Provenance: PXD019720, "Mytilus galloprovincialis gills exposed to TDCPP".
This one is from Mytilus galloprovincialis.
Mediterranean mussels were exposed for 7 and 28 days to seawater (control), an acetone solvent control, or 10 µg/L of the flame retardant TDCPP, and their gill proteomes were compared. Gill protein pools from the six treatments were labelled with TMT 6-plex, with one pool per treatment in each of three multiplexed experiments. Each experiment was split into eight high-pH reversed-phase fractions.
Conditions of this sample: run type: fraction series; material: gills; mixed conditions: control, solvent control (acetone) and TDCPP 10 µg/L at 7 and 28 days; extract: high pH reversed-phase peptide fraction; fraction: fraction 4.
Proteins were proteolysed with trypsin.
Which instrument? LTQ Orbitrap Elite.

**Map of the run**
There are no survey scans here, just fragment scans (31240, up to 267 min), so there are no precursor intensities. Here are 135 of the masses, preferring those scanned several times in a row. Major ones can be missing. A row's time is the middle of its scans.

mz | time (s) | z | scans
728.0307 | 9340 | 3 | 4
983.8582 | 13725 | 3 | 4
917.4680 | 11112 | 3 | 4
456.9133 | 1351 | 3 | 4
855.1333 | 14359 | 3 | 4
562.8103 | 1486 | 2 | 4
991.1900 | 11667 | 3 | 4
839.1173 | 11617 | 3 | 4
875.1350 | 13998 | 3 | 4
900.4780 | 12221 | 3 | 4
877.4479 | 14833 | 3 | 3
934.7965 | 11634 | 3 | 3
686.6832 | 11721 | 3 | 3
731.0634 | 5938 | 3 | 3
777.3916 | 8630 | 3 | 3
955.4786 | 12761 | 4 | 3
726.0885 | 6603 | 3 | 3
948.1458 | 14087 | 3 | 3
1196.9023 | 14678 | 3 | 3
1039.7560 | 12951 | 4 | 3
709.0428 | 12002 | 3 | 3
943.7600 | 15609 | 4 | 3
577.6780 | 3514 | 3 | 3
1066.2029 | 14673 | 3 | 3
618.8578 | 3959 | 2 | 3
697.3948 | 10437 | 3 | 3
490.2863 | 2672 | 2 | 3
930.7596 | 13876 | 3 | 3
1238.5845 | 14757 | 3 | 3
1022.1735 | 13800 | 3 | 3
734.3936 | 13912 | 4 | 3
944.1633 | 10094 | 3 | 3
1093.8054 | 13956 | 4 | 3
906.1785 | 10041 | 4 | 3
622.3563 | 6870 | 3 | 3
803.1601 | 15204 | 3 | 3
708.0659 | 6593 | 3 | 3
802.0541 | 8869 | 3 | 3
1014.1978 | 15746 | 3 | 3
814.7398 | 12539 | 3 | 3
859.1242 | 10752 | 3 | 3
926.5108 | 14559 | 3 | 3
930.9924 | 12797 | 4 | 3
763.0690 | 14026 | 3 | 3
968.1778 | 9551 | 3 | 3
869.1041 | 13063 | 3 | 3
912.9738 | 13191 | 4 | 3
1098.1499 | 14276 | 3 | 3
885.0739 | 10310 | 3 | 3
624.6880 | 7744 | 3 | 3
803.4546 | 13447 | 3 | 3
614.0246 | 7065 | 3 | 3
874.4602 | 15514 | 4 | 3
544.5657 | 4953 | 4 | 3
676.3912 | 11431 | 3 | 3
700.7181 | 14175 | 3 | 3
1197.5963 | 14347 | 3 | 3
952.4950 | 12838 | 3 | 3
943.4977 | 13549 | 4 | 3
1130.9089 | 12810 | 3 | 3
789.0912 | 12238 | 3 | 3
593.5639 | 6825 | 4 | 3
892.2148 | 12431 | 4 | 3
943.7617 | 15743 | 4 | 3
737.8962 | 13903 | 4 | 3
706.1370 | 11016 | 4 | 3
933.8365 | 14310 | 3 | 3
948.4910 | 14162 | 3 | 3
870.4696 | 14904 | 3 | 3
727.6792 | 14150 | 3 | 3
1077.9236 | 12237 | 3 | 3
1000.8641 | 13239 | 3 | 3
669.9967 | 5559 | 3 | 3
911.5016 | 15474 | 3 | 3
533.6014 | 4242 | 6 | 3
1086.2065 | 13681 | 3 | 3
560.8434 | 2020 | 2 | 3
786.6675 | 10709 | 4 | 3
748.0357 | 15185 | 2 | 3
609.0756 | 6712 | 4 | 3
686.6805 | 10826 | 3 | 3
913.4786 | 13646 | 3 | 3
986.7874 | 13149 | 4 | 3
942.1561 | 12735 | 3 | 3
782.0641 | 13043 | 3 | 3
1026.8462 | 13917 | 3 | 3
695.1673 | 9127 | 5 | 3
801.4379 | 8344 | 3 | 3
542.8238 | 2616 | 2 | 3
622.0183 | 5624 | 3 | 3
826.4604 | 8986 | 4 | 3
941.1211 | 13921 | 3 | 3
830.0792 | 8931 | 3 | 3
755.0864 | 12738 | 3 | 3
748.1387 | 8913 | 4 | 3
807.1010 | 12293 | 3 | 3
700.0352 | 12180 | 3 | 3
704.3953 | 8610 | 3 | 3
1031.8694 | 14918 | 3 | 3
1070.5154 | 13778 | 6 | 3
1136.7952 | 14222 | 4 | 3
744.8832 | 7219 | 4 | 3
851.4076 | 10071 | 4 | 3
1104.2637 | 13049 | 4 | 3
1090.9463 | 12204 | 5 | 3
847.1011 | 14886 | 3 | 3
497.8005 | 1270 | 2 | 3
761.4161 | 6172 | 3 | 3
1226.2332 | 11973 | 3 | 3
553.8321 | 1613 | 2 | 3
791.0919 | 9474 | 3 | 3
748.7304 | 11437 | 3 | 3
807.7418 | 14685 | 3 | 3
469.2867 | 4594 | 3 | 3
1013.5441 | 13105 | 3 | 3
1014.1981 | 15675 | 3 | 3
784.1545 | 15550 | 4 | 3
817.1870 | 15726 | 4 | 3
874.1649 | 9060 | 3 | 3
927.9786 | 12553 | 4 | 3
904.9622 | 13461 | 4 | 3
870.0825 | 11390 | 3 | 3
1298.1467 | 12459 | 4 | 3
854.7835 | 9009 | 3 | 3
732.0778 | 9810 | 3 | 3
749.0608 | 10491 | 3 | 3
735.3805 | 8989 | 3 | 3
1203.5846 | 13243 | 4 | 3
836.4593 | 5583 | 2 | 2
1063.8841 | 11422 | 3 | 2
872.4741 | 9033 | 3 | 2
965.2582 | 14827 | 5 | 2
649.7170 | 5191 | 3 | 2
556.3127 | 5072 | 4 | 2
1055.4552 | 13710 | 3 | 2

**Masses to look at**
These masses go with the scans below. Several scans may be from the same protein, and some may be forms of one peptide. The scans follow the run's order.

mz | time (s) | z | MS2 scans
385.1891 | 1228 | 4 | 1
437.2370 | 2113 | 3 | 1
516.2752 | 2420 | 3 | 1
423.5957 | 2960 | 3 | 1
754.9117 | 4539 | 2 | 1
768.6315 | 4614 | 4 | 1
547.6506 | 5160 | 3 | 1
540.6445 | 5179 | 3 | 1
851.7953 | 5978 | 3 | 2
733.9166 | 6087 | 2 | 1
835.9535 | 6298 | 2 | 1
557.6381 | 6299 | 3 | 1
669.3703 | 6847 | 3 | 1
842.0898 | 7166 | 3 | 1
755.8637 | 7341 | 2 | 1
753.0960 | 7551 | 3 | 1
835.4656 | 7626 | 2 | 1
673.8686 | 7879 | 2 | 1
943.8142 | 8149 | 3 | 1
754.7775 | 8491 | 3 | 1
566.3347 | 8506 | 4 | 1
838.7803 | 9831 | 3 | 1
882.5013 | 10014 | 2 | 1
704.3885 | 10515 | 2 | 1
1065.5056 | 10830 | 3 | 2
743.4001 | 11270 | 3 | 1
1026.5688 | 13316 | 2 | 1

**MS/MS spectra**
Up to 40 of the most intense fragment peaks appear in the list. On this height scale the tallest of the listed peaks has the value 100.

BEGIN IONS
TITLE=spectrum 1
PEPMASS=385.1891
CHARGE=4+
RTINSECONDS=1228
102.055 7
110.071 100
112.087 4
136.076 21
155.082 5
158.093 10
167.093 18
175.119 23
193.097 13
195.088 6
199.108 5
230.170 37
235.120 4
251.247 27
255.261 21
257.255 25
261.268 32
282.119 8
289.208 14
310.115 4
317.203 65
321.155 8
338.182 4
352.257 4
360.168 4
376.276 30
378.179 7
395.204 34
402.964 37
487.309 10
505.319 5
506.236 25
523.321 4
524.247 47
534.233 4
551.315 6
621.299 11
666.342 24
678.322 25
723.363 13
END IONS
Assignments:
- 175.119: y1 +R
- 338.182: y2 +Y
- 395.204: y3 +G
- 524.247: y4 +E
- 621.299: y5 +P
- 678.322: y6 +G
- 317.203: b1 +(+229.16)-S
- 551.315: b3 +PH
- 666.342: b4 +D
- 723.363: b5 +G
- 158.093: y1-17
- 321.155: y2-17
- 378.179: y3-17
- 506.236: y4-18
- 289.208: a1
- 523.321: a3
- 155.082: internal GP
- 167.093: internal GH-28
- 195.088: internal GH
- 235.120: internal PH
- 310.115: internal HDG
- 102.055: E immonium
- 110.071: H immonium
- 112.087: R-17 immonium
- 136.076: Y immonium
- 230.170: intact tag
Top candidate: (+229.16)-SPHDGHGPEGYR
Est. probability: 0.99
From: Major facilitator superfamily (MFS) profile domain-containing protein (MGAL_10B029002, A0A8B6G4L0)

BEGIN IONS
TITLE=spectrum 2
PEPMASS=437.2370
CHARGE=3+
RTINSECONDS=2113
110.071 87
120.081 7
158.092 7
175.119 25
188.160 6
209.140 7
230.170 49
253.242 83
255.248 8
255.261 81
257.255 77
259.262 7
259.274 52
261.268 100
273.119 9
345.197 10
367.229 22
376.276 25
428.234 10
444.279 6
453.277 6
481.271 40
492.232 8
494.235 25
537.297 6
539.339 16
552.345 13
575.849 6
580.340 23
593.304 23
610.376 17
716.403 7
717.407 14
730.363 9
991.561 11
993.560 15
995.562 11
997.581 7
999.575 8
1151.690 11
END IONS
Assignments:
- 175.119: y1 +R
- 494.235: y4 +GFD
- 593.304: y5 +V
- 730.363: y6 +H
- 367.229: b1 +(+229.16)-H
- 481.271: b2 +N
- 580.340: b3 +V
- 158.092: y1-17
- 273.119: y2-17
- 453.277: a2
- 552.345: a3
- 110.071: H immonium
- 120.081: F immonium
- 230.170: intact tag
Top candidate: (+229.16)-HNVHVGFDR
Est. probability: 0.99
From: non-specific serine/threonine protein kinase (MGAL_10B094102, A0A8B6HFZ0)

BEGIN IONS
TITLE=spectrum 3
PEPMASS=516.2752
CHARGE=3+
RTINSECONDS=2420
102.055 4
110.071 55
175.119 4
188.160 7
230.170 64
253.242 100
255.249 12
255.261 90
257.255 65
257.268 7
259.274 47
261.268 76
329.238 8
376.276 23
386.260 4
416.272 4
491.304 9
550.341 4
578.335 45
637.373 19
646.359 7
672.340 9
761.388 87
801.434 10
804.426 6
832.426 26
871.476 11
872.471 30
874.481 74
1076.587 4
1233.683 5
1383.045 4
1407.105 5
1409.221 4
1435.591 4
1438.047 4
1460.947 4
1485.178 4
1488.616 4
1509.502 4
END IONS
Assignments:
- 376.276: y1 +K(+229.16)
- 491.304: y2 +D
- 578.335: y3 +S
- 329.238: b1 +(+229.16)-V
- 416.272: b2 +S
- 646.359: b4 +TE
- 761.388: b5 +D
- 832.426: b6 +A
- 804.426: a6
- 102.055: E immonium
- 110.071: H immonium
- 230.170: intact tag
Top candidate: (+229.16)-VSTEDAHSDK(+229.16)
Est. probability: 0.99
From: Phosphotransferase (MGAL_10B045556, A0A8B6HFQ5)

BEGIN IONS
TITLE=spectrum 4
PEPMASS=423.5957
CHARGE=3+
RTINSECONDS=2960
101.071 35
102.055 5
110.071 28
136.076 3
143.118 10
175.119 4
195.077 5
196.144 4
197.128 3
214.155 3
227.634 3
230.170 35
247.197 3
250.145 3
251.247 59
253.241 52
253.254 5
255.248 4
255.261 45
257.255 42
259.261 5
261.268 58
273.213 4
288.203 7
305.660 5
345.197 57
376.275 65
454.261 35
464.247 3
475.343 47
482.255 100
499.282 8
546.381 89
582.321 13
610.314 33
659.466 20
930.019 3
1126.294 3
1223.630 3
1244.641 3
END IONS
Assignments:
- 376.275: y1 +K(+229.16)
- 475.343: y2 +V
- 546.381: y3 +A
- 659.466: y4 +I
- 345.197: b1 +(+229.16)-D
- 482.255: b2 +H
- 610.314: b3 +Q
- 305.660: b3^2+
- 464.247: b2-18
- 454.261: a2
- 582.321: a3
- 101.071: Q immonium
- 110.071: H immonium
- 230.170: intact tag
Top candidate: (+229.16)-DHQIAVK(+229.16)
Est. probability: 0.99
From: BEACH-type PH domain-containing protein (MGAL_10B016791, A0A8B6HF22)

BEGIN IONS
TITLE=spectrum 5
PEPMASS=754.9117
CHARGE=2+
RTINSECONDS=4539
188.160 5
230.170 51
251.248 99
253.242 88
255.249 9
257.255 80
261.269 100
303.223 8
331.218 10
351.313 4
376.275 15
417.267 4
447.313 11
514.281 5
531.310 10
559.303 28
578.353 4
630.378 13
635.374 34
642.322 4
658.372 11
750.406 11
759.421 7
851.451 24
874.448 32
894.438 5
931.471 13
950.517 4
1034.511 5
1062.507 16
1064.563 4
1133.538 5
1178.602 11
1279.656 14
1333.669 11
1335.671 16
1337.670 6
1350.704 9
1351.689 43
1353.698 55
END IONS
Assignments:
- 376.275: y1 +K(+229.16)
- 447.313: y2 +A
- 578.353: y3 +M
- 635.374: y4 +G
- 750.406: y5 +D
- 851.451: y6 +T
- 950.517: y7 +V
- 1064.563: y8 +N
- 1178.602: y9 +N
- 331.218: b1 +(+229.16)-T
- 559.303: b3 +NN
- 658.372: b4 +V
- 759.421: b5 +T
- 874.448: b6 +D
- 931.471: b7 +G
- 1062.507: b8 +M
- 1133.538: b9 +A
- 303.223: a1
- 417.267: a2
- 531.310: a3
- 630.378: a4
- 1034.511: a8
- 230.170: intact tag
Top candidate: (+229.16)-TNNVTDGMAK(+229.16)
Est. probability: 0.99
From: non-specific serine/threonine protein kinase (MGAL_10B094102, A0A8B6HFZ0)

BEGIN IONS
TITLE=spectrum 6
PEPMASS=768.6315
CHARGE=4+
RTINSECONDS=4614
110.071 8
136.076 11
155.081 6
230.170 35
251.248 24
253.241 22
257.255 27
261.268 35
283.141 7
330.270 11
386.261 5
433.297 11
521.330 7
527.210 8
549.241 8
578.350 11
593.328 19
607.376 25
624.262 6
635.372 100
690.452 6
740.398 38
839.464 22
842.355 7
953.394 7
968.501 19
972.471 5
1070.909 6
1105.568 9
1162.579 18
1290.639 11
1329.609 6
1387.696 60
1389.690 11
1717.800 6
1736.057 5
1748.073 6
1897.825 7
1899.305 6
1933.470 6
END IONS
Assignments:
- 433.297: y2 +GK(+229.16)
- 593.328: y3 +C(+57.02)
- 740.398: y4 +F
- 839.464: y5 +V
- 968.501: y6 +E
- 1105.568: y7 +H
- 1162.579: y8 +G
- 1290.639: y10 +GA
- 1387.696: y11 +P
- 521.330: b2 +K(+229.16)Y
- 578.350: b3 +G
- 635.372: b4 +G
- 330.270: a1
- 607.376: a4
- 155.081: internal GP
- 283.141: internal PGQ
- 527.210: internal PGQDE
- 549.241: internal PGAGHE
- 624.262: internal PPGQDE
- 110.071: H immonium
- 136.076: Y immonium
- 230.170: intact tag
Top candidate: K(+229.16)YGGPPPGQDESNQPGAGHEVFC(+57.02)GK(+229.16)
Est. probability: 0.80
Could also be: (+229.16)-KYGGPPPGQDESNQPGAGHEVFC(+57.02)GK(+229.16) (0.20)
From: Heterogeneous nuclear ribonucleoprotein R (MGAL_10B033442, A0A8B6EPK5)

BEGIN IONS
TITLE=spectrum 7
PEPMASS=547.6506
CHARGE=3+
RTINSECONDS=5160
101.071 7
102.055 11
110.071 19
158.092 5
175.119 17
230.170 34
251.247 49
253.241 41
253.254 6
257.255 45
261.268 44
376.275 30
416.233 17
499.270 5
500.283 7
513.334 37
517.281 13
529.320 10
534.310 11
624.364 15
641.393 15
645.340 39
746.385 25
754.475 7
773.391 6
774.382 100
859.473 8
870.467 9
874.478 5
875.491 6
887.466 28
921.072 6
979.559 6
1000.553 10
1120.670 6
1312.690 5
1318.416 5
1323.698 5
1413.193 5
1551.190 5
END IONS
Assignments:
- 376.275: y1 +K(+229.16)
- 513.334: y2 +H
- 641.393: y3 +Q
- 754.475: y4 +L
- 416.233: b2 +(+229.16)-AD
- 517.281: b3 +T
- 645.340: b4 +Q
- 774.382: b5 +E
- 887.466: b6 +L
- 1000.553: b7 +L
- 624.364: y3-17
- 1323.698: y9-17
- 499.270: b3-18
- 746.385: a5
- 859.473: a6
- 101.071: Q immonium
- 102.055: E immonium
- 110.071: H immonium
- 230.170: intact tag
Top candidate: (+229.16)-ADTQELLQHK(+229.16)
Est. probability: 0.99
From: non-specific serine/threonine protein kinase (MGAL_10B094102, A0A8B6HFZ0)

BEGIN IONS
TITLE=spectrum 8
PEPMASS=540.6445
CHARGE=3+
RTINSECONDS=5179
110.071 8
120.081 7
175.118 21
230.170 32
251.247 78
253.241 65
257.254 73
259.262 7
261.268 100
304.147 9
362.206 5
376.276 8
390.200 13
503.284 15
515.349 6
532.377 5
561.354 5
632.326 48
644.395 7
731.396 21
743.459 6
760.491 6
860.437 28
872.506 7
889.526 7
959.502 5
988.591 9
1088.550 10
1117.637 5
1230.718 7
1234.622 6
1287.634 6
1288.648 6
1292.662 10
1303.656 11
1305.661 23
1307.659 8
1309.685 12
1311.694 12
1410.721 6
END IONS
Assignments:
- 175.118: y1 +R
- 532.377: y2 +K(+229.16)
- 760.491: y4 +VE
- 889.526: y5 +E
- 988.591: y6 +V
- 1117.637: y7 +E
- 1230.718: y8 +L
- 390.200: b1 +(+229.16)-C(+57.02)
- 503.284: b2 +L
- 632.326: b3 +E
- 731.396: b4 +V
- 860.437: b5 +E
- 959.502: b6 +V
- 1088.550: b7 +E
- 515.349: y2-17
- 644.395: y3-17
- 743.459: y4-17
- 872.506: y5-17
- 362.206: a1
- 230.170: intact tag
Top candidate: (+229.16)-C(+57.02)LEVEVEK(+229.16)R
Est. probability: 0.99
From: non-specific serine/threonine protein kinase (MGAL_10B094102, A0A8B6HFZ0)

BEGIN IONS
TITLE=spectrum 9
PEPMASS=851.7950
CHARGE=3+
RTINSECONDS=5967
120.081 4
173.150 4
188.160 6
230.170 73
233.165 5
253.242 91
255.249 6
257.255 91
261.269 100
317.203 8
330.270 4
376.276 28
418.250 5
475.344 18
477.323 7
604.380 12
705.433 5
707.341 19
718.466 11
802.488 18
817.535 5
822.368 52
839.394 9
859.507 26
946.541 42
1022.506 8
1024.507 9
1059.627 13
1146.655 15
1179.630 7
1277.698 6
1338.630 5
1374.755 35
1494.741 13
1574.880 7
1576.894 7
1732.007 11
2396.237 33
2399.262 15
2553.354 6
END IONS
Assignments:
- 376.276: y1 +K(+229.16)
- 475.344: y2 +V
- 705.433: y4 +TE
- 802.488: y5 +P
- 859.507: y6 +G
- 946.541: y7 +S
- 1059.627: y8 +I
- 1146.655: y9 +S
- 1277.698: y10 +M
- 1374.755: y11 +P
- 1732.007: y12 +K(+229.16)
- 317.203: b1 +(+229.16)-S
- 418.250: b2 +T
- 707.341: b5 +SSD
- 822.368: b6 +D
- 1179.630: b7 +K(+229.16)
- 1494.741: b10 +PMS
- 2553.354: precursor
- 230.170: intact tag
Top candidate: (+229.16)-STSSDDK(+229.16)PMSISGPTEVK(+229.16)
Est. probability: 0.99
From: non-specific serine/threonine protein kinase (MGAL_10B094102, A0A8B6HFZ0)

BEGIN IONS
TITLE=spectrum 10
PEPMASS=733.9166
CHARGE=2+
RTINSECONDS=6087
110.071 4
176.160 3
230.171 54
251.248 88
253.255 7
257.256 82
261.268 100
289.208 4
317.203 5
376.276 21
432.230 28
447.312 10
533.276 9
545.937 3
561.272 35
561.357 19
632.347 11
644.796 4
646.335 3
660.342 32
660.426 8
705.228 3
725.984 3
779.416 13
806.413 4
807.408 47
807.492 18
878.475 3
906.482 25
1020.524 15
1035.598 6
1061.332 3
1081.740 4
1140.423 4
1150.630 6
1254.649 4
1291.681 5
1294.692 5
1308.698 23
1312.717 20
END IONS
Assignments:
- 376.276: y1 +K(+229.16)
- 447.312: y2 +A
- 561.357: y3 +N
- 660.426: y4 +V
- 807.492: y5 +F
- 1035.598: y7 +EV
- 1150.630: y8 +D
- 317.203: b1 +(+229.16)-S
- 432.230: b2 +D
- 561.272: b3 +E
- 660.342: b4 +V
- 807.408: b5 +F
- 906.482: b6 +V
- 1020.524: b7 +N
- 289.208: a1
- 533.276: a3
- 632.347: a4
- 779.416: a5
- 230.171: intact tag
Top candidate: (+229.16)-SDEVFVNAK(+229.16)
Est. probability: 0.99
From: non-specific serine/threonine protein kinase (MGAL_10B094102, A0A8B6HFZ0)

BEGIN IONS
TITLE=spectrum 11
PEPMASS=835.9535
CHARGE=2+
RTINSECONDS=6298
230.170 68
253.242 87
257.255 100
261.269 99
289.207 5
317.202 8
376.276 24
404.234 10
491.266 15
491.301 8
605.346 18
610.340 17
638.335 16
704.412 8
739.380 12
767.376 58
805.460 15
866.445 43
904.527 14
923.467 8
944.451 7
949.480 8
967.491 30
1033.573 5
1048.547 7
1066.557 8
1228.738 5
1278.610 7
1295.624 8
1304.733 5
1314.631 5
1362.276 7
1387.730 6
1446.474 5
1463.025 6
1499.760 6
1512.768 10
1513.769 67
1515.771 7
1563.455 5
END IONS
Assignments:
- 376.276: y1 +K(+229.16)
- 491.301: y2 +D
- 605.346: y3 +N
- 704.412: y4 +V
- 805.460: y5 +T
- 904.527: y6 +V
- 1033.573: y7 +E
- 317.202: b1 +(+229.16)-S
- 404.234: b2 +S
- 491.266: b3 +S
- 638.335: b4 +F
- 767.376: b5 +E
- 866.445: b6 +V
- 967.491: b7 +T
- 1066.557: b8 +V
- 1295.624: b10 +ND
- 949.480: b7-18
- 1048.547: b8-18
- 1278.610: b10-17
- 289.207: a1
- 610.340: a4
- 739.380: a5
- 230.170: intact tag
Top candidate: (+229.16)-SSSFEVTVNDK(+229.16)
Est. probability: 0.99
From: Selenoprotein W-related protein (MGAL_10B004059, A0A8B6EGA8)

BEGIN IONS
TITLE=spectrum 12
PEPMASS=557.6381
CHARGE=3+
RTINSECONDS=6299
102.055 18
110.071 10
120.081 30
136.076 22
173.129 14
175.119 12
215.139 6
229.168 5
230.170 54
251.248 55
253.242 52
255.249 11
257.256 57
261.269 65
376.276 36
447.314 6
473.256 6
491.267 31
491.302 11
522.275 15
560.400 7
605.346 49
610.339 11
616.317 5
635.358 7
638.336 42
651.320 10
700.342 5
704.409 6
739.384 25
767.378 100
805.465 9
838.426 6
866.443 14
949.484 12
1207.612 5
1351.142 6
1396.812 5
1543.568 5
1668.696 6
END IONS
The same neutral mass as scan 11, at another charge and at about the same time. Recurring here: that scan's b4, b5, b6, y1, y2, y3, y4 and y5.
Assignments:
- 376.276: y1 +K(+229.16)
- 491.302: y2 +D
- 605.346: y3 +N
- 704.409: y4 +V
- 805.465: y5 +T
- 491.267: b3 +(+229.16)-SSS
- 638.336: b4 +F
- 767.378: b5 +E
- 866.443: b6 +V
- 473.256: b3-18
- 949.484: b7-18
- 610.339: a4
- 739.384: a5
- 102.055: E immonium
- 120.081: F immonium
- 230.170: intact tag
Top candidate: (+229.16)-SSSFEVTVNDK(+229.16)
Est. probability: 0.99
From: Selenoprotein W-related protein (MGAL_10B004059, A0A8B6EGA8)

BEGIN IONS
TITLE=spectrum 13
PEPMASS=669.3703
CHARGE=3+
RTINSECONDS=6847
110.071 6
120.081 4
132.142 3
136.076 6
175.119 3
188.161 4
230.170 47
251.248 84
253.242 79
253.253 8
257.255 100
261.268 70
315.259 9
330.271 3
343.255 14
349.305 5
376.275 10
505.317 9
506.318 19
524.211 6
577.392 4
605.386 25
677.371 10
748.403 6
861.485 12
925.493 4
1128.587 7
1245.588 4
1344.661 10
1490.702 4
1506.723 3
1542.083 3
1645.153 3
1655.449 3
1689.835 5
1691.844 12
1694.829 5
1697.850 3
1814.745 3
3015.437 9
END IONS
Assignments:
- 376.275: y1 +K(+229.16)
- 505.317: y2 +E
- 677.371: y4 +GD
- 748.403: y5 +A
- 861.485: y6 +L
- 343.255: b1 +(+229.16)-L
- 506.318: b2 +Y
- 605.386: b3 +V
- 1128.587: b8-17
- 315.259: a1
- 577.392: a3
- 136.076: Y immonium
- 230.170: intact tag
Top candidate: (+229.16)-LYVPGRDDLAGDEK(+229.16)
Est. probability: 0.99
From: Death domain-containing protein (MGAL_10B071517, A0A8B6EMW5)

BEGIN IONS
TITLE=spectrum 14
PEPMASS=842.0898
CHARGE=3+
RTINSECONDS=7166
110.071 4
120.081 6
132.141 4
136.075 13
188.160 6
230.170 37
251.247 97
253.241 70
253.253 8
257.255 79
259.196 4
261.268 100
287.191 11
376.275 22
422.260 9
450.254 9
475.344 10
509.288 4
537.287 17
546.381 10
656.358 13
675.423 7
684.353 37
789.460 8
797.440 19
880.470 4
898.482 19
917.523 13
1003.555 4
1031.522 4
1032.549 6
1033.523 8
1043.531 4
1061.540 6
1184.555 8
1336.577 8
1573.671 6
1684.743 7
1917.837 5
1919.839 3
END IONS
Assignments:
- 376.275: y1 +K(+229.16)
- 475.344: y2 +V
- 546.381: y3 +A
- 675.423: y4 +E
- 789.460: y5 +N
- 917.523: y7 +GA
- 1032.549: y8 +D
- 287.191: b1 +(+229.16)-G
- 450.254: b2 +Y
- 537.287: b3 +S
- 684.353: b4 +F
- 797.440: b5 +I
- 898.482: b6 +T
- 1061.540: b7 +Y
- 880.470: b6-18
- 1043.531: b7-18
- 259.196: a1
- 422.260: a2
- 509.288: a3
- 656.358: a4
- 120.081: F immonium
- 136.075: Y immonium
- 230.170: intact tag
Top candidate: (+229.16)-GYSFITYC(+57.02)DRDGANEAVK(+229.16)
Est. probability: 0.99
From: Heterogeneous nuclear ribonucleoprotein R (MGAL_10B033442, A0A8B6EPK5)

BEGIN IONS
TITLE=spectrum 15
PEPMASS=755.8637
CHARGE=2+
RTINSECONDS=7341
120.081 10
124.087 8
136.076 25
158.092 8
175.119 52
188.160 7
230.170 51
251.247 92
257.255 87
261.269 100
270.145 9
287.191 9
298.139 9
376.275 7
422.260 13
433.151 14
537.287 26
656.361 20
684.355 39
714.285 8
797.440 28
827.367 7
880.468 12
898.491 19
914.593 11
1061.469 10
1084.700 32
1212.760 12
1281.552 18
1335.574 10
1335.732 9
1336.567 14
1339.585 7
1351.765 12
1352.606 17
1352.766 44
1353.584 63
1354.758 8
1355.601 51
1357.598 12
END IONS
Compared with scan 14, the neutral mass is about 1013.53 Da lighter. The peaks in common include that scan's b1, b3, b4, b5 and b6.
Assignments:
- 175.119: y1 +R
- 714.285: y5
- 827.367: y6 +I
- 1061.469: y8 +SF
- 287.191: b1 +(+229.16)-G
- 537.287: b3 +YS
- 684.355: b4 +F
- 797.440: b5 +I
- 898.491: b6 +T
- 158.092: y1-17
- 433.151: y3-17
- 422.260: a2
- 656.361: a4
- 120.081: F immonium
- 136.076: Y immonium
- 230.170: intact tag
Top candidate: (+229.16)-GYSFITYC(+57.02)DR
Est. probability: 0.99
From: Heterogeneous nuclear ribonucleoprotein R (MGAL_10B033442, A0A8B6EPK5)

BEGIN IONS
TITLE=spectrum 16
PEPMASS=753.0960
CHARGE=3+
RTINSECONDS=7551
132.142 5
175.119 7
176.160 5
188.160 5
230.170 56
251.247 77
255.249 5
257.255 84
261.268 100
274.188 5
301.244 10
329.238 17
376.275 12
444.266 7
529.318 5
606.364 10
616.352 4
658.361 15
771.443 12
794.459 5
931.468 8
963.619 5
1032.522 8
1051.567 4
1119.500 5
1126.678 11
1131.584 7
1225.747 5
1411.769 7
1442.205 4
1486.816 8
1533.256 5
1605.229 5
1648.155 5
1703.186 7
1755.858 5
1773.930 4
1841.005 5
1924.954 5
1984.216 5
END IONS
Assignments:
- 376.275: y1 +K(+229.16)
- 606.364: y3 +TE
- 963.619: y4 +K(+229.16)
- 1126.678: y5 +Y
- 1225.747: y6 +V
- 1486.816: y8 +C(+57.02)T
- 329.238: b1 +(+229.16)-V
- 529.318: b3 +AE
- 658.361: b4 +E
- 771.443: b5 +L
- 931.468: b6 +C(+57.02)
- 1032.522: b7 +T
- 1131.584: b8 +V
- 301.244: a1
- 230.170: intact tag
Top candidate: (+229.16)-VAEELC(+57.02)TVYK(+229.16)TEK(+229.16)
Est. probability: 0.99
From: Heterogeneous nuclear ribonucleoprotein R (MGAL_10B033442, A0A8B6EPK5)

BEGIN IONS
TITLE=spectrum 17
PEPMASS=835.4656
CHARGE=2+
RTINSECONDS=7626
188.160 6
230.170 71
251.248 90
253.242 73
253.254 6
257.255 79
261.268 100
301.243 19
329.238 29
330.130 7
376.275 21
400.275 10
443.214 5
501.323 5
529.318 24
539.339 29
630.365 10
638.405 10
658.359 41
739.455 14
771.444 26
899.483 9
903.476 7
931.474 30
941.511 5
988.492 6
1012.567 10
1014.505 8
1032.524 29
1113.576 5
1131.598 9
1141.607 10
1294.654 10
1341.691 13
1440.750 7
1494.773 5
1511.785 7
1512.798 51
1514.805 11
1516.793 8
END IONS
Relative to scan 16, the neutral mass is about 587.35 Da lighter. Recurring here: scan 16's b1, b3, b4, b5, b6, b7, b8 and y1. Shifted by that mass: that scan's y5 to 539.339 (y2 here), y6 to 638.405 (y3 here), y8 to 899.483 (y5 here).
Assignments:
- 376.275: y1 +K(+229.16)
- 539.339: y2 +Y
- 638.405: y3 +V
- 739.455: y4 +T
- 899.483: y5 +C(+57.02)
- 1012.567: y6 +L
- 1141.607: y7 +E
- 1341.691: y9 +AE
- 329.238: b1 +(+229.16)-V
- 400.275: b2 +A
- 529.318: b3 +E
- 658.359: b4 +E
- 771.444: b5 +L
- 931.474: b6 +C(+57.02)
- 1032.524: b7 +T
- 1131.598: b8 +V
- 1294.654: b9 +Y
- 1014.505: b7-18
- 1113.576: b8-18
- 301.243: a1
- 501.323: a3
- 630.365: a4
- 903.476: a6
- 330.130: internal AEE
- 443.214: internal AEEL
- 230.170: intact tag
Top candidate: (+229.16)-VAEELC(+57.02)TVYK(+229.16)
Est. probability: 0.99
From: Heterogeneous nuclear ribonucleoprotein R (MGAL_10B033442, A0A8B6EPK5)

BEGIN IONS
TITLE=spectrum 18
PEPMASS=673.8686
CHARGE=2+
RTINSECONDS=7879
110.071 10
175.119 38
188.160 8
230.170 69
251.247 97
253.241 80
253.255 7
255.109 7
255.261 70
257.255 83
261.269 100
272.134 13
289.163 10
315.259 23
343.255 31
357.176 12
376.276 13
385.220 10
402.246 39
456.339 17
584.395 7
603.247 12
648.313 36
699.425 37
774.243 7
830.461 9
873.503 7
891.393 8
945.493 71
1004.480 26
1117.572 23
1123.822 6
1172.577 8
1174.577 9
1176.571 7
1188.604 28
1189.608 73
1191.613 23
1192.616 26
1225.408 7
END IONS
Assignments:
- 175.119: y1 +R
- 289.163: y2 +N
- 402.246: y3 +I
- 648.313: y5 +MD
- 891.393: y7 +QD
- 1004.480: y8 +L
- 343.255: b1 +(+229.16)-L
- 456.339: b2 +L
- 584.395: b3 +Q
- 699.425: b4 +D
- 830.461: b5 +M
- 945.493: b6 +D
- 272.134: y2-17
- 385.220: y3-17
- 315.259: a1
- 357.176: internal LQD
- 230.170: intact tag
Top candidate: (+229.16)-LLQDMDINR
Est. probability: 0.99
From: BEACH-type PH domain-containing protein (MGAL_10B016791, A0A8B6HF22)

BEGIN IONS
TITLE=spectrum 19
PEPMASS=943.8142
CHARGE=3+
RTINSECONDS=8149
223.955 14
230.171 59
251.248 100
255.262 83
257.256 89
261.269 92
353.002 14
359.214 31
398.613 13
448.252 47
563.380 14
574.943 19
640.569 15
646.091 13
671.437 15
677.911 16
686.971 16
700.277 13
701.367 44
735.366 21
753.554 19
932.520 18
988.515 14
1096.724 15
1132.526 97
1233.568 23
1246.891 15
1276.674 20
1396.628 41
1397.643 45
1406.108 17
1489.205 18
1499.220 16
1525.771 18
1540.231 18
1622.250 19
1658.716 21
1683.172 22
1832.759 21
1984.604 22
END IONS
Assignments:
- 448.252: y4
- 735.366: y7 +TAD
- 1132.526: y11
- 1233.568: y12 +T
- 1396.628: y13 +Y
- 1658.716: y15 +FD
- 359.214: b1 +(+229.16)-E
- 701.367: b4 +LND
- 230.171: intact tag
- 1397.643: y13 13C
Top candidate: (+229.16)-ELNDIK(+229.16)FDYTPGQDTADSVSR
Est. probability: 0.90
From: non-specific serine/threonine protein kinase (MGAL_10B056682, A0A8B6DZ78)

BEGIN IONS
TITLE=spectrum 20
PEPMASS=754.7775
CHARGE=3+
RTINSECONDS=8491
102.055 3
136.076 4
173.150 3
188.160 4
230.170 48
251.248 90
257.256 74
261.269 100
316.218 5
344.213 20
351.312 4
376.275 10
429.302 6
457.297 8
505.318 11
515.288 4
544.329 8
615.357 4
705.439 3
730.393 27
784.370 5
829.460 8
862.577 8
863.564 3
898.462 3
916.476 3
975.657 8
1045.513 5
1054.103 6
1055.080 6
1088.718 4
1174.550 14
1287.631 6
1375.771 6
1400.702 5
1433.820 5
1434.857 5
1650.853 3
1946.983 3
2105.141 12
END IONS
Assignments:
- 376.275: y1 +K(+229.16)
- 505.318: y2 +E
- 862.577: y3 +K(+229.16)
- 975.657: y4 +L
- 344.213: b1 +(+229.16)-N
- 457.297: b2 +L
- 544.329: b3 +S
- 730.393: b5 +AD
- 829.460: b6 +V
- 316.218: a1
- 429.302: a2
- 102.055: E immonium
- 230.170: intact tag
Top candidate: (+229.16)-NLSADVSEELLK(+229.16)EK(+229.16)
Est. probability: 0.99
From: Heterogeneous nuclear ribonucleoprotein R (MGAL_10B033442, A0A8B6EPK5)

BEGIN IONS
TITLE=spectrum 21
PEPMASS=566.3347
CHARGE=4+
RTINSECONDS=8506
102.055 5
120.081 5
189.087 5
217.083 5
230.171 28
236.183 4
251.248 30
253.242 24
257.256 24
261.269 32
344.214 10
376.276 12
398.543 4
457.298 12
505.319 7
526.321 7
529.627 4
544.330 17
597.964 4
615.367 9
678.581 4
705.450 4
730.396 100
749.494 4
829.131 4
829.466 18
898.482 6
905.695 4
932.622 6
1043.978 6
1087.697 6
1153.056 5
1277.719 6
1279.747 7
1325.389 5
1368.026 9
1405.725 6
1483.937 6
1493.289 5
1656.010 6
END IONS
The same neutral mass as scan 20, at another charge and at about the same time. Shared peaks include that scan's b1, b2, b3, b5, b6, y1 and y2.
Assignments:
- 376.276: y1 +K(+229.16)
- 505.319: y2 +E
- 344.214: b1 +(+229.16)-N
- 457.298: b2 +L
- 544.330: b3 +S
- 615.367: b4 +A
- 730.396: b5 +D
- 829.466: b6 +V
- 526.321: b3-18
- 898.482: b7-18
- 189.087: internal SE-28
- 217.083: internal SE
- 102.055: E immonium
- 230.171: intact tag
Top candidate: (+229.16)-NLSADVSEELLK(+229.16)EK(+229.16)
Est. probability: 0.99
From: Heterogeneous nuclear ribonucleoprotein R (MGAL_10B033442, A0A8B6EPK5)

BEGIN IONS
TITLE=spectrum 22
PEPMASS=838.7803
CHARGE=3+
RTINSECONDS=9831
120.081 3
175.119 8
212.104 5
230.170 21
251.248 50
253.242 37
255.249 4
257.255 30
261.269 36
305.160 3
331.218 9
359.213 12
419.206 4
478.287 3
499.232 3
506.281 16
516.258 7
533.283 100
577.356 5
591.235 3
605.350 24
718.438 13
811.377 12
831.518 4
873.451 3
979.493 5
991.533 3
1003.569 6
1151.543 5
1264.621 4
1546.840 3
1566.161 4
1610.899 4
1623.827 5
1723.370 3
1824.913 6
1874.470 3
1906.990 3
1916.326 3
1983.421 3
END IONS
Assignments:
- 175.119: y1 +R
- 533.283: y4 +PNF
- 811.377: y6 +YD
- 359.213: b1 +(+229.16)-E
- 506.281: b2 +F
- 605.350: b3 +V
- 718.438: b4 +I
- 831.518: b5 +L
- 1003.569: b7 +GD
- 991.533: b13^2+
- 305.160: y2-17
- 419.206: y3-17
- 516.258: y4-17
- 331.218: a1
- 478.287: a2
- 577.356: a3
- 212.104: internal PN
- 120.081: F immonium
- 230.170: intact tag
Top candidate: (+229.16)-EFVILGDK(+229.16)EVDYDPNFR
Est. probability: 0.99
From: Dynein heavy chain, axonemal (MGAL_10B089675, A0A8B6FDU3)

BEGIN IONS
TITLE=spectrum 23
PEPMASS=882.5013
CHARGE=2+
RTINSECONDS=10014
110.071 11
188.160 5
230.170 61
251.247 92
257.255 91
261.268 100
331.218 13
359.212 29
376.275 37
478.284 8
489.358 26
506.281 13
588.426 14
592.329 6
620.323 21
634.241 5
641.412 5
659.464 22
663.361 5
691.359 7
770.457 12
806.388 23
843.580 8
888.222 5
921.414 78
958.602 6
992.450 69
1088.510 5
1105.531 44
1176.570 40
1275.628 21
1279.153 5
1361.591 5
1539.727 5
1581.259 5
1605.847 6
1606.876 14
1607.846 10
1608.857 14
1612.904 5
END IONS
Assignments:
- 376.275: y1 +K(+229.16)
- 489.358: y2 +L
- 588.426: y3 +V
- 659.464: y4 +A
- 843.580: y6 +AI
- 958.602: y7 +D
- 359.212: b1 +(+229.16)-E
- 506.281: b2 +F
- 620.323: b3 +N
- 691.359: b4 +A
- 806.388: b5 +D
- 921.414: b6 +D
- 992.450: b7 +A
- 1105.531: b8 +I
- 1176.570: b9 +A
- 1275.628: b10 +V
- 1088.510: b8-17
- 331.218: a1
- 478.284: a2
- 592.329: a3
- 663.361: a4
- 230.170: intact tag
Top candidate: (+229.16)-EFNADDAIAVLK(+229.16)
Est. probability: 0.99
From: Heterogeneous nuclear ribonucleoprotein R (MGAL_10B033442, A0A8B6EPK5)

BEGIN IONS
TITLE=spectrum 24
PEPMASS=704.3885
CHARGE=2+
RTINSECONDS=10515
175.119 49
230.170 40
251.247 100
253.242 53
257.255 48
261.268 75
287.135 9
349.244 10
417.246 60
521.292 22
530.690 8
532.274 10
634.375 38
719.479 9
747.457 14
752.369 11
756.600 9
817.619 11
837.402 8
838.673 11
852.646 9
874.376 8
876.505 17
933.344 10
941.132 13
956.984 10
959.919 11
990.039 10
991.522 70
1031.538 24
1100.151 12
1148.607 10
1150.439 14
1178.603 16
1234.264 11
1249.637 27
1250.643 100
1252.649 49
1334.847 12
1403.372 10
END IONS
Assignments:
- 175.119: y1 +R
- 417.246: y3 +IE
- 532.274: y4 +D
- 1031.538: y9
- 521.292: b3 +(+229.16)-FGS
- 634.375: b4 +L
- 747.457: b5 +L
- 876.505: b6 +E
- 991.522: b7 +D
- 287.135: y2-17
- 349.244: a1
- 230.170: intact tag
Top candidate: (+229.16)-FGSLLEDIER
Est. probability: 0.99
From: Dynein heavy chain, axonemal (MGAL_10B089675, A0A8B6FDU3)

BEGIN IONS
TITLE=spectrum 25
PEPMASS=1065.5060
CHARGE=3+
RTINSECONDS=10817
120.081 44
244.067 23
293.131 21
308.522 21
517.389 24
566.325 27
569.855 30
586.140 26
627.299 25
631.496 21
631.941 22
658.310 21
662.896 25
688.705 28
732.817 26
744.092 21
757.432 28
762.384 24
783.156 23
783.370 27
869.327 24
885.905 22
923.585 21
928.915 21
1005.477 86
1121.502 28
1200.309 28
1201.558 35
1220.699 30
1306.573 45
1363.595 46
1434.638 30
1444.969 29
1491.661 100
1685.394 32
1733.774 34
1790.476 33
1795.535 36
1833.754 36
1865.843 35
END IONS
Assignments:
- 762.384: y6
- 1005.477: y8 +NE
- 1306.573: y10 +WD
- 1363.595: y11 +G
- 1434.638: y12 +A
- 1491.661: y13 +G
- 1733.774: y15 +LE
- 566.325: b3 +(+229.16)-AHQ
- 783.370: b5 +GC(+57.02)
- 1201.558: b9
- 120.081: F immonium
Top candidate: (+229.16)-AHQGC(+57.02)FVDGLFLEGAGWDNENSC(+57.02)LIR
Est. probability: 0.90
From: Dynein heavy chain, axonemal (MGAL_10B089675, A0A8B6FDU3)

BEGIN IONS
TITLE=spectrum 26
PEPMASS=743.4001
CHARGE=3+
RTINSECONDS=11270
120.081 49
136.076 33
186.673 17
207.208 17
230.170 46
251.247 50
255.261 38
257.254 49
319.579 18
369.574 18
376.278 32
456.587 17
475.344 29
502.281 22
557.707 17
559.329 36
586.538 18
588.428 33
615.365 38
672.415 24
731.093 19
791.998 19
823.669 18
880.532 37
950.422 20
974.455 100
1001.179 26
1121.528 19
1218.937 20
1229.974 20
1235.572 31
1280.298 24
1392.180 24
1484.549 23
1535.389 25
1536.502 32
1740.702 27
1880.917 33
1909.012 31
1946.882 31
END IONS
Assignments:
- 376.278: y1 +K(+229.16)
- 475.344: y2 +V
- 588.428: y3 +I
- 880.532: y5 +YE
- 502.281: b3 +(+229.16)-SGQ
- 615.365: b4 +L
- 974.455: b7 +DED
- 1121.528: b8 +F
- 1235.572: b9 +N
- 120.081: F immonium
- 136.076: Y immonium
- 230.170: intact tag
Top candidate: (+229.16)-SGQLDEDFNLYEIVK(+229.16)
Est. probability: 0.99
From: protein-tyrosine-phosphatase (MGAL_10B063198, A0A8B6H169)

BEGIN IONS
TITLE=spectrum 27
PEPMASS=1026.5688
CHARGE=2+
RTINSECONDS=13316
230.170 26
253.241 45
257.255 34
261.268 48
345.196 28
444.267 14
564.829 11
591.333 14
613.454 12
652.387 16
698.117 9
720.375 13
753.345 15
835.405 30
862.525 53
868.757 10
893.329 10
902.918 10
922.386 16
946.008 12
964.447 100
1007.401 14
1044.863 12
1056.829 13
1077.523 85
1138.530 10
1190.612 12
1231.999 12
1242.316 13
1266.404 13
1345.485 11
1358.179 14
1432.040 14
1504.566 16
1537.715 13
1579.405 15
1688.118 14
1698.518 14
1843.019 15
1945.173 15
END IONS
Assignments:
- 652.387: y3 +FEK(+229.16)
- 862.525: y5 +PL
- 345.196: b1 +(+229.16)-D
- 444.267: b2 +V
- 591.333: b3 +F
- 720.375: b4 +E
- 835.405: b5 +D
- 964.447: b6 +E
- 1077.523: b7 +L
- 1190.612: b8 +I
- 230.170: intact tag
Top candidate: (+229.16)-DVFEDELIPLFEK(+229.16)
Est. probability: 0.99
From: Heterogeneous nuclear ribonucleoprotein R (MGAL_10B033442, A0A8B6EPK5)

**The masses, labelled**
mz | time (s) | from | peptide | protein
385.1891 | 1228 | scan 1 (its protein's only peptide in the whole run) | (+229.16)-SPHDGHGPEGYR | Major facilitator superfamily (MFS) profile domain-containing protein (A0A8B6G4L0) (rests on one peptide)
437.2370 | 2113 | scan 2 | (+229.16)-HNVHVGFDR | non-specific serine/threonine protein kinase (A0A8B6HFZ0)
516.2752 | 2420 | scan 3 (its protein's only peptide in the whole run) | (+229.16)-VSTEDAHSDK(+229.16) | Phosphotransferase (A0A8B6HFQ5) (rests on one peptide)
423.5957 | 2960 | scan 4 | (+229.16)-DHQIAVK(+229.16) | BEACH-type PH domain-containing protein (A0A8B6HF22)
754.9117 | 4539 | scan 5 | (+229.16)-TNNVTDGMAK(+229.16) | non-specific serine/threonine protein kinase (A0A8B6HFZ0)
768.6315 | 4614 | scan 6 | K(+229.16)YGGPPPGQDESNQPGAGHEVFC(+57.02)GK(+229.16) (site uncertain) | Heterogeneous nuclear ribonucleoprotein R (A0A8B6EPK5)
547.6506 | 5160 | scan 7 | (+229.16)-ADTQELLQHK(+229.16) | non-specific serine/threonine protein kinase (A0A8B6HFZ0)
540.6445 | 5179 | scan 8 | (+229.16)-C(+57.02)LEVEVEK(+229.16)R | non-specific serine/threonine protein kinase (A0A8B6HFZ0)
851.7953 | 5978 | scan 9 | (+229.16)-STSSDDK(+229.16)PMSISGPTEVK(+229.16) | non-specific serine/threonine protein kinase (A0A8B6HFZ0)
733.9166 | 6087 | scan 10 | (+229.16)-SDEVFVNAK(+229.16) | non-specific serine/threonine protein kinase (A0A8B6HFZ0)
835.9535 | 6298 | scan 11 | (+229.16)-SSSFEVTVNDK(+229.16) | Selenoprotein W-related protein (A0A8B6EGA8)
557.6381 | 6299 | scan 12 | (+229.16)-SSSFEVTVNDK(+229.16) | Selenoprotein W-related protein (A0A8B6EGA8)
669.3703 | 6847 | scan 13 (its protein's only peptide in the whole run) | (+229.16)-LYVPGRDDLAGDEK(+229.16) | Death domain-containing protein (A0A8B6EMW5) (rests on one peptide)
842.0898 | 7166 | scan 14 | (+229.16)-GYSFITYC(+57.02)DRDGANEAVK(+229.16) | Heterogeneous nuclear ribonucleoprotein R (A0A8B6EPK5)
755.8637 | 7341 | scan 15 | (+229.16)-GYSFITYC(+57.02)DR | Heterogeneous nuclear ribonucleoprotein R (A0A8B6EPK5)
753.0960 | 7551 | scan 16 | (+229.16)-VAEELC(+57.02)TVYK(+229.16)TEK(+229.16) | Heterogeneous nuclear ribonucleoprotein R (A0A8B6EPK5)
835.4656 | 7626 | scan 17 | (+229.16)-VAEELC(+57.02)TVYK(+229.16) | Heterogeneous nuclear ribonucleoprotein R (A0A8B6EPK5)
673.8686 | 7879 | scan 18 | (+229.16)-LLQDMDINR | BEACH-type PH domain-containing protein (A0A8B6HF22)
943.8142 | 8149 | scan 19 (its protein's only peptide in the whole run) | (+229.16)-ELNDIK(+229.16)FDYTPGQDTADSVSR | non-specific serine/threonine protein kinase (A0A8B6DZ78) (rests on one peptide)
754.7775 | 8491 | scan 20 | (+229.16)-NLSADVSEELLK(+229.16)EK(+229.16) | Heterogeneous nuclear ribonucleoprotein R (A0A8B6EPK5)
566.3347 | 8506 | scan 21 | (+229.16)-NLSADVSEELLK(+229.16)EK(+229.16) | Heterogeneous nuclear ribonucleoprotein R (A0A8B6EPK5)
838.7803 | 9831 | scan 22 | (+229.16)-EFVILGDK(+229.16)EVDYDPNFR | Dynein heavy chain, axonemal (A0A8B6FDU3)
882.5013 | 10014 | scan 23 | (+229.16)-EFNADDAIAVLK(+229.16) | Heterogeneous nuclear ribonucleoprotein R (A0A8B6EPK5)
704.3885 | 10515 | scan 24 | (+229.16)-FGSLLEDIER | Dynein heavy chain, axonemal (A0A8B6FDU3)
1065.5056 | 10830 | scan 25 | (+229.16)-AHQGC(+57.02)FVDGLFLEGAGWDNENSC(+57.02)LIR | Dynein heavy chain, axonemal (A0A8B6FDU3)
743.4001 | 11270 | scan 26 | (+229.16)-SGQLDEDFNLYEIVK(+229.16) | protein-tyrosine-phosphatase (A0A8B6H169)
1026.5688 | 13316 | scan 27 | (+229.16)-DVFEDELIPLFEK(+229.16) | Heterogeneous nuclear ribonucleoprotein R (A0A8B6EPK5)

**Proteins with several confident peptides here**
- Scans 2, 5, 7, 8, 9 and 10: 6 peptides of non-specific serine/threonine protein kinase (MGAL_10B094102, A0A8B6HFZ0). These scans cover residues 12-38, 126-134, 152-161 and 444-462 of its 486 residues.
- Scans 4 and 18: 2 peptides of BEACH-type PH domain-containing protein (MGAL_10B016791, A0A8B6HF22). These scans cover residues 1281-1289 and 1712-1718 of its 1906 residues.
- Scans 6, 14, 15, 16, 17, 20, 21, 23 and 27: 8 peptides of Heterogeneous nuclear ribonucleoprotein R (MGAL_10B033442, A0A8B6EPK5). These scans cover residues 36-48, 64-75, 139-163, 167-179, 199-216 and 340-353 of its 605 residues.
- Scans 22, 24 and 25: 3 peptides of Dynein heavy chain, axonemal (MGAL_10B089675, A0A8B6FDU3). These scans cover residues 334-350, 615-624 and 1199-1224 of its 1298 residues.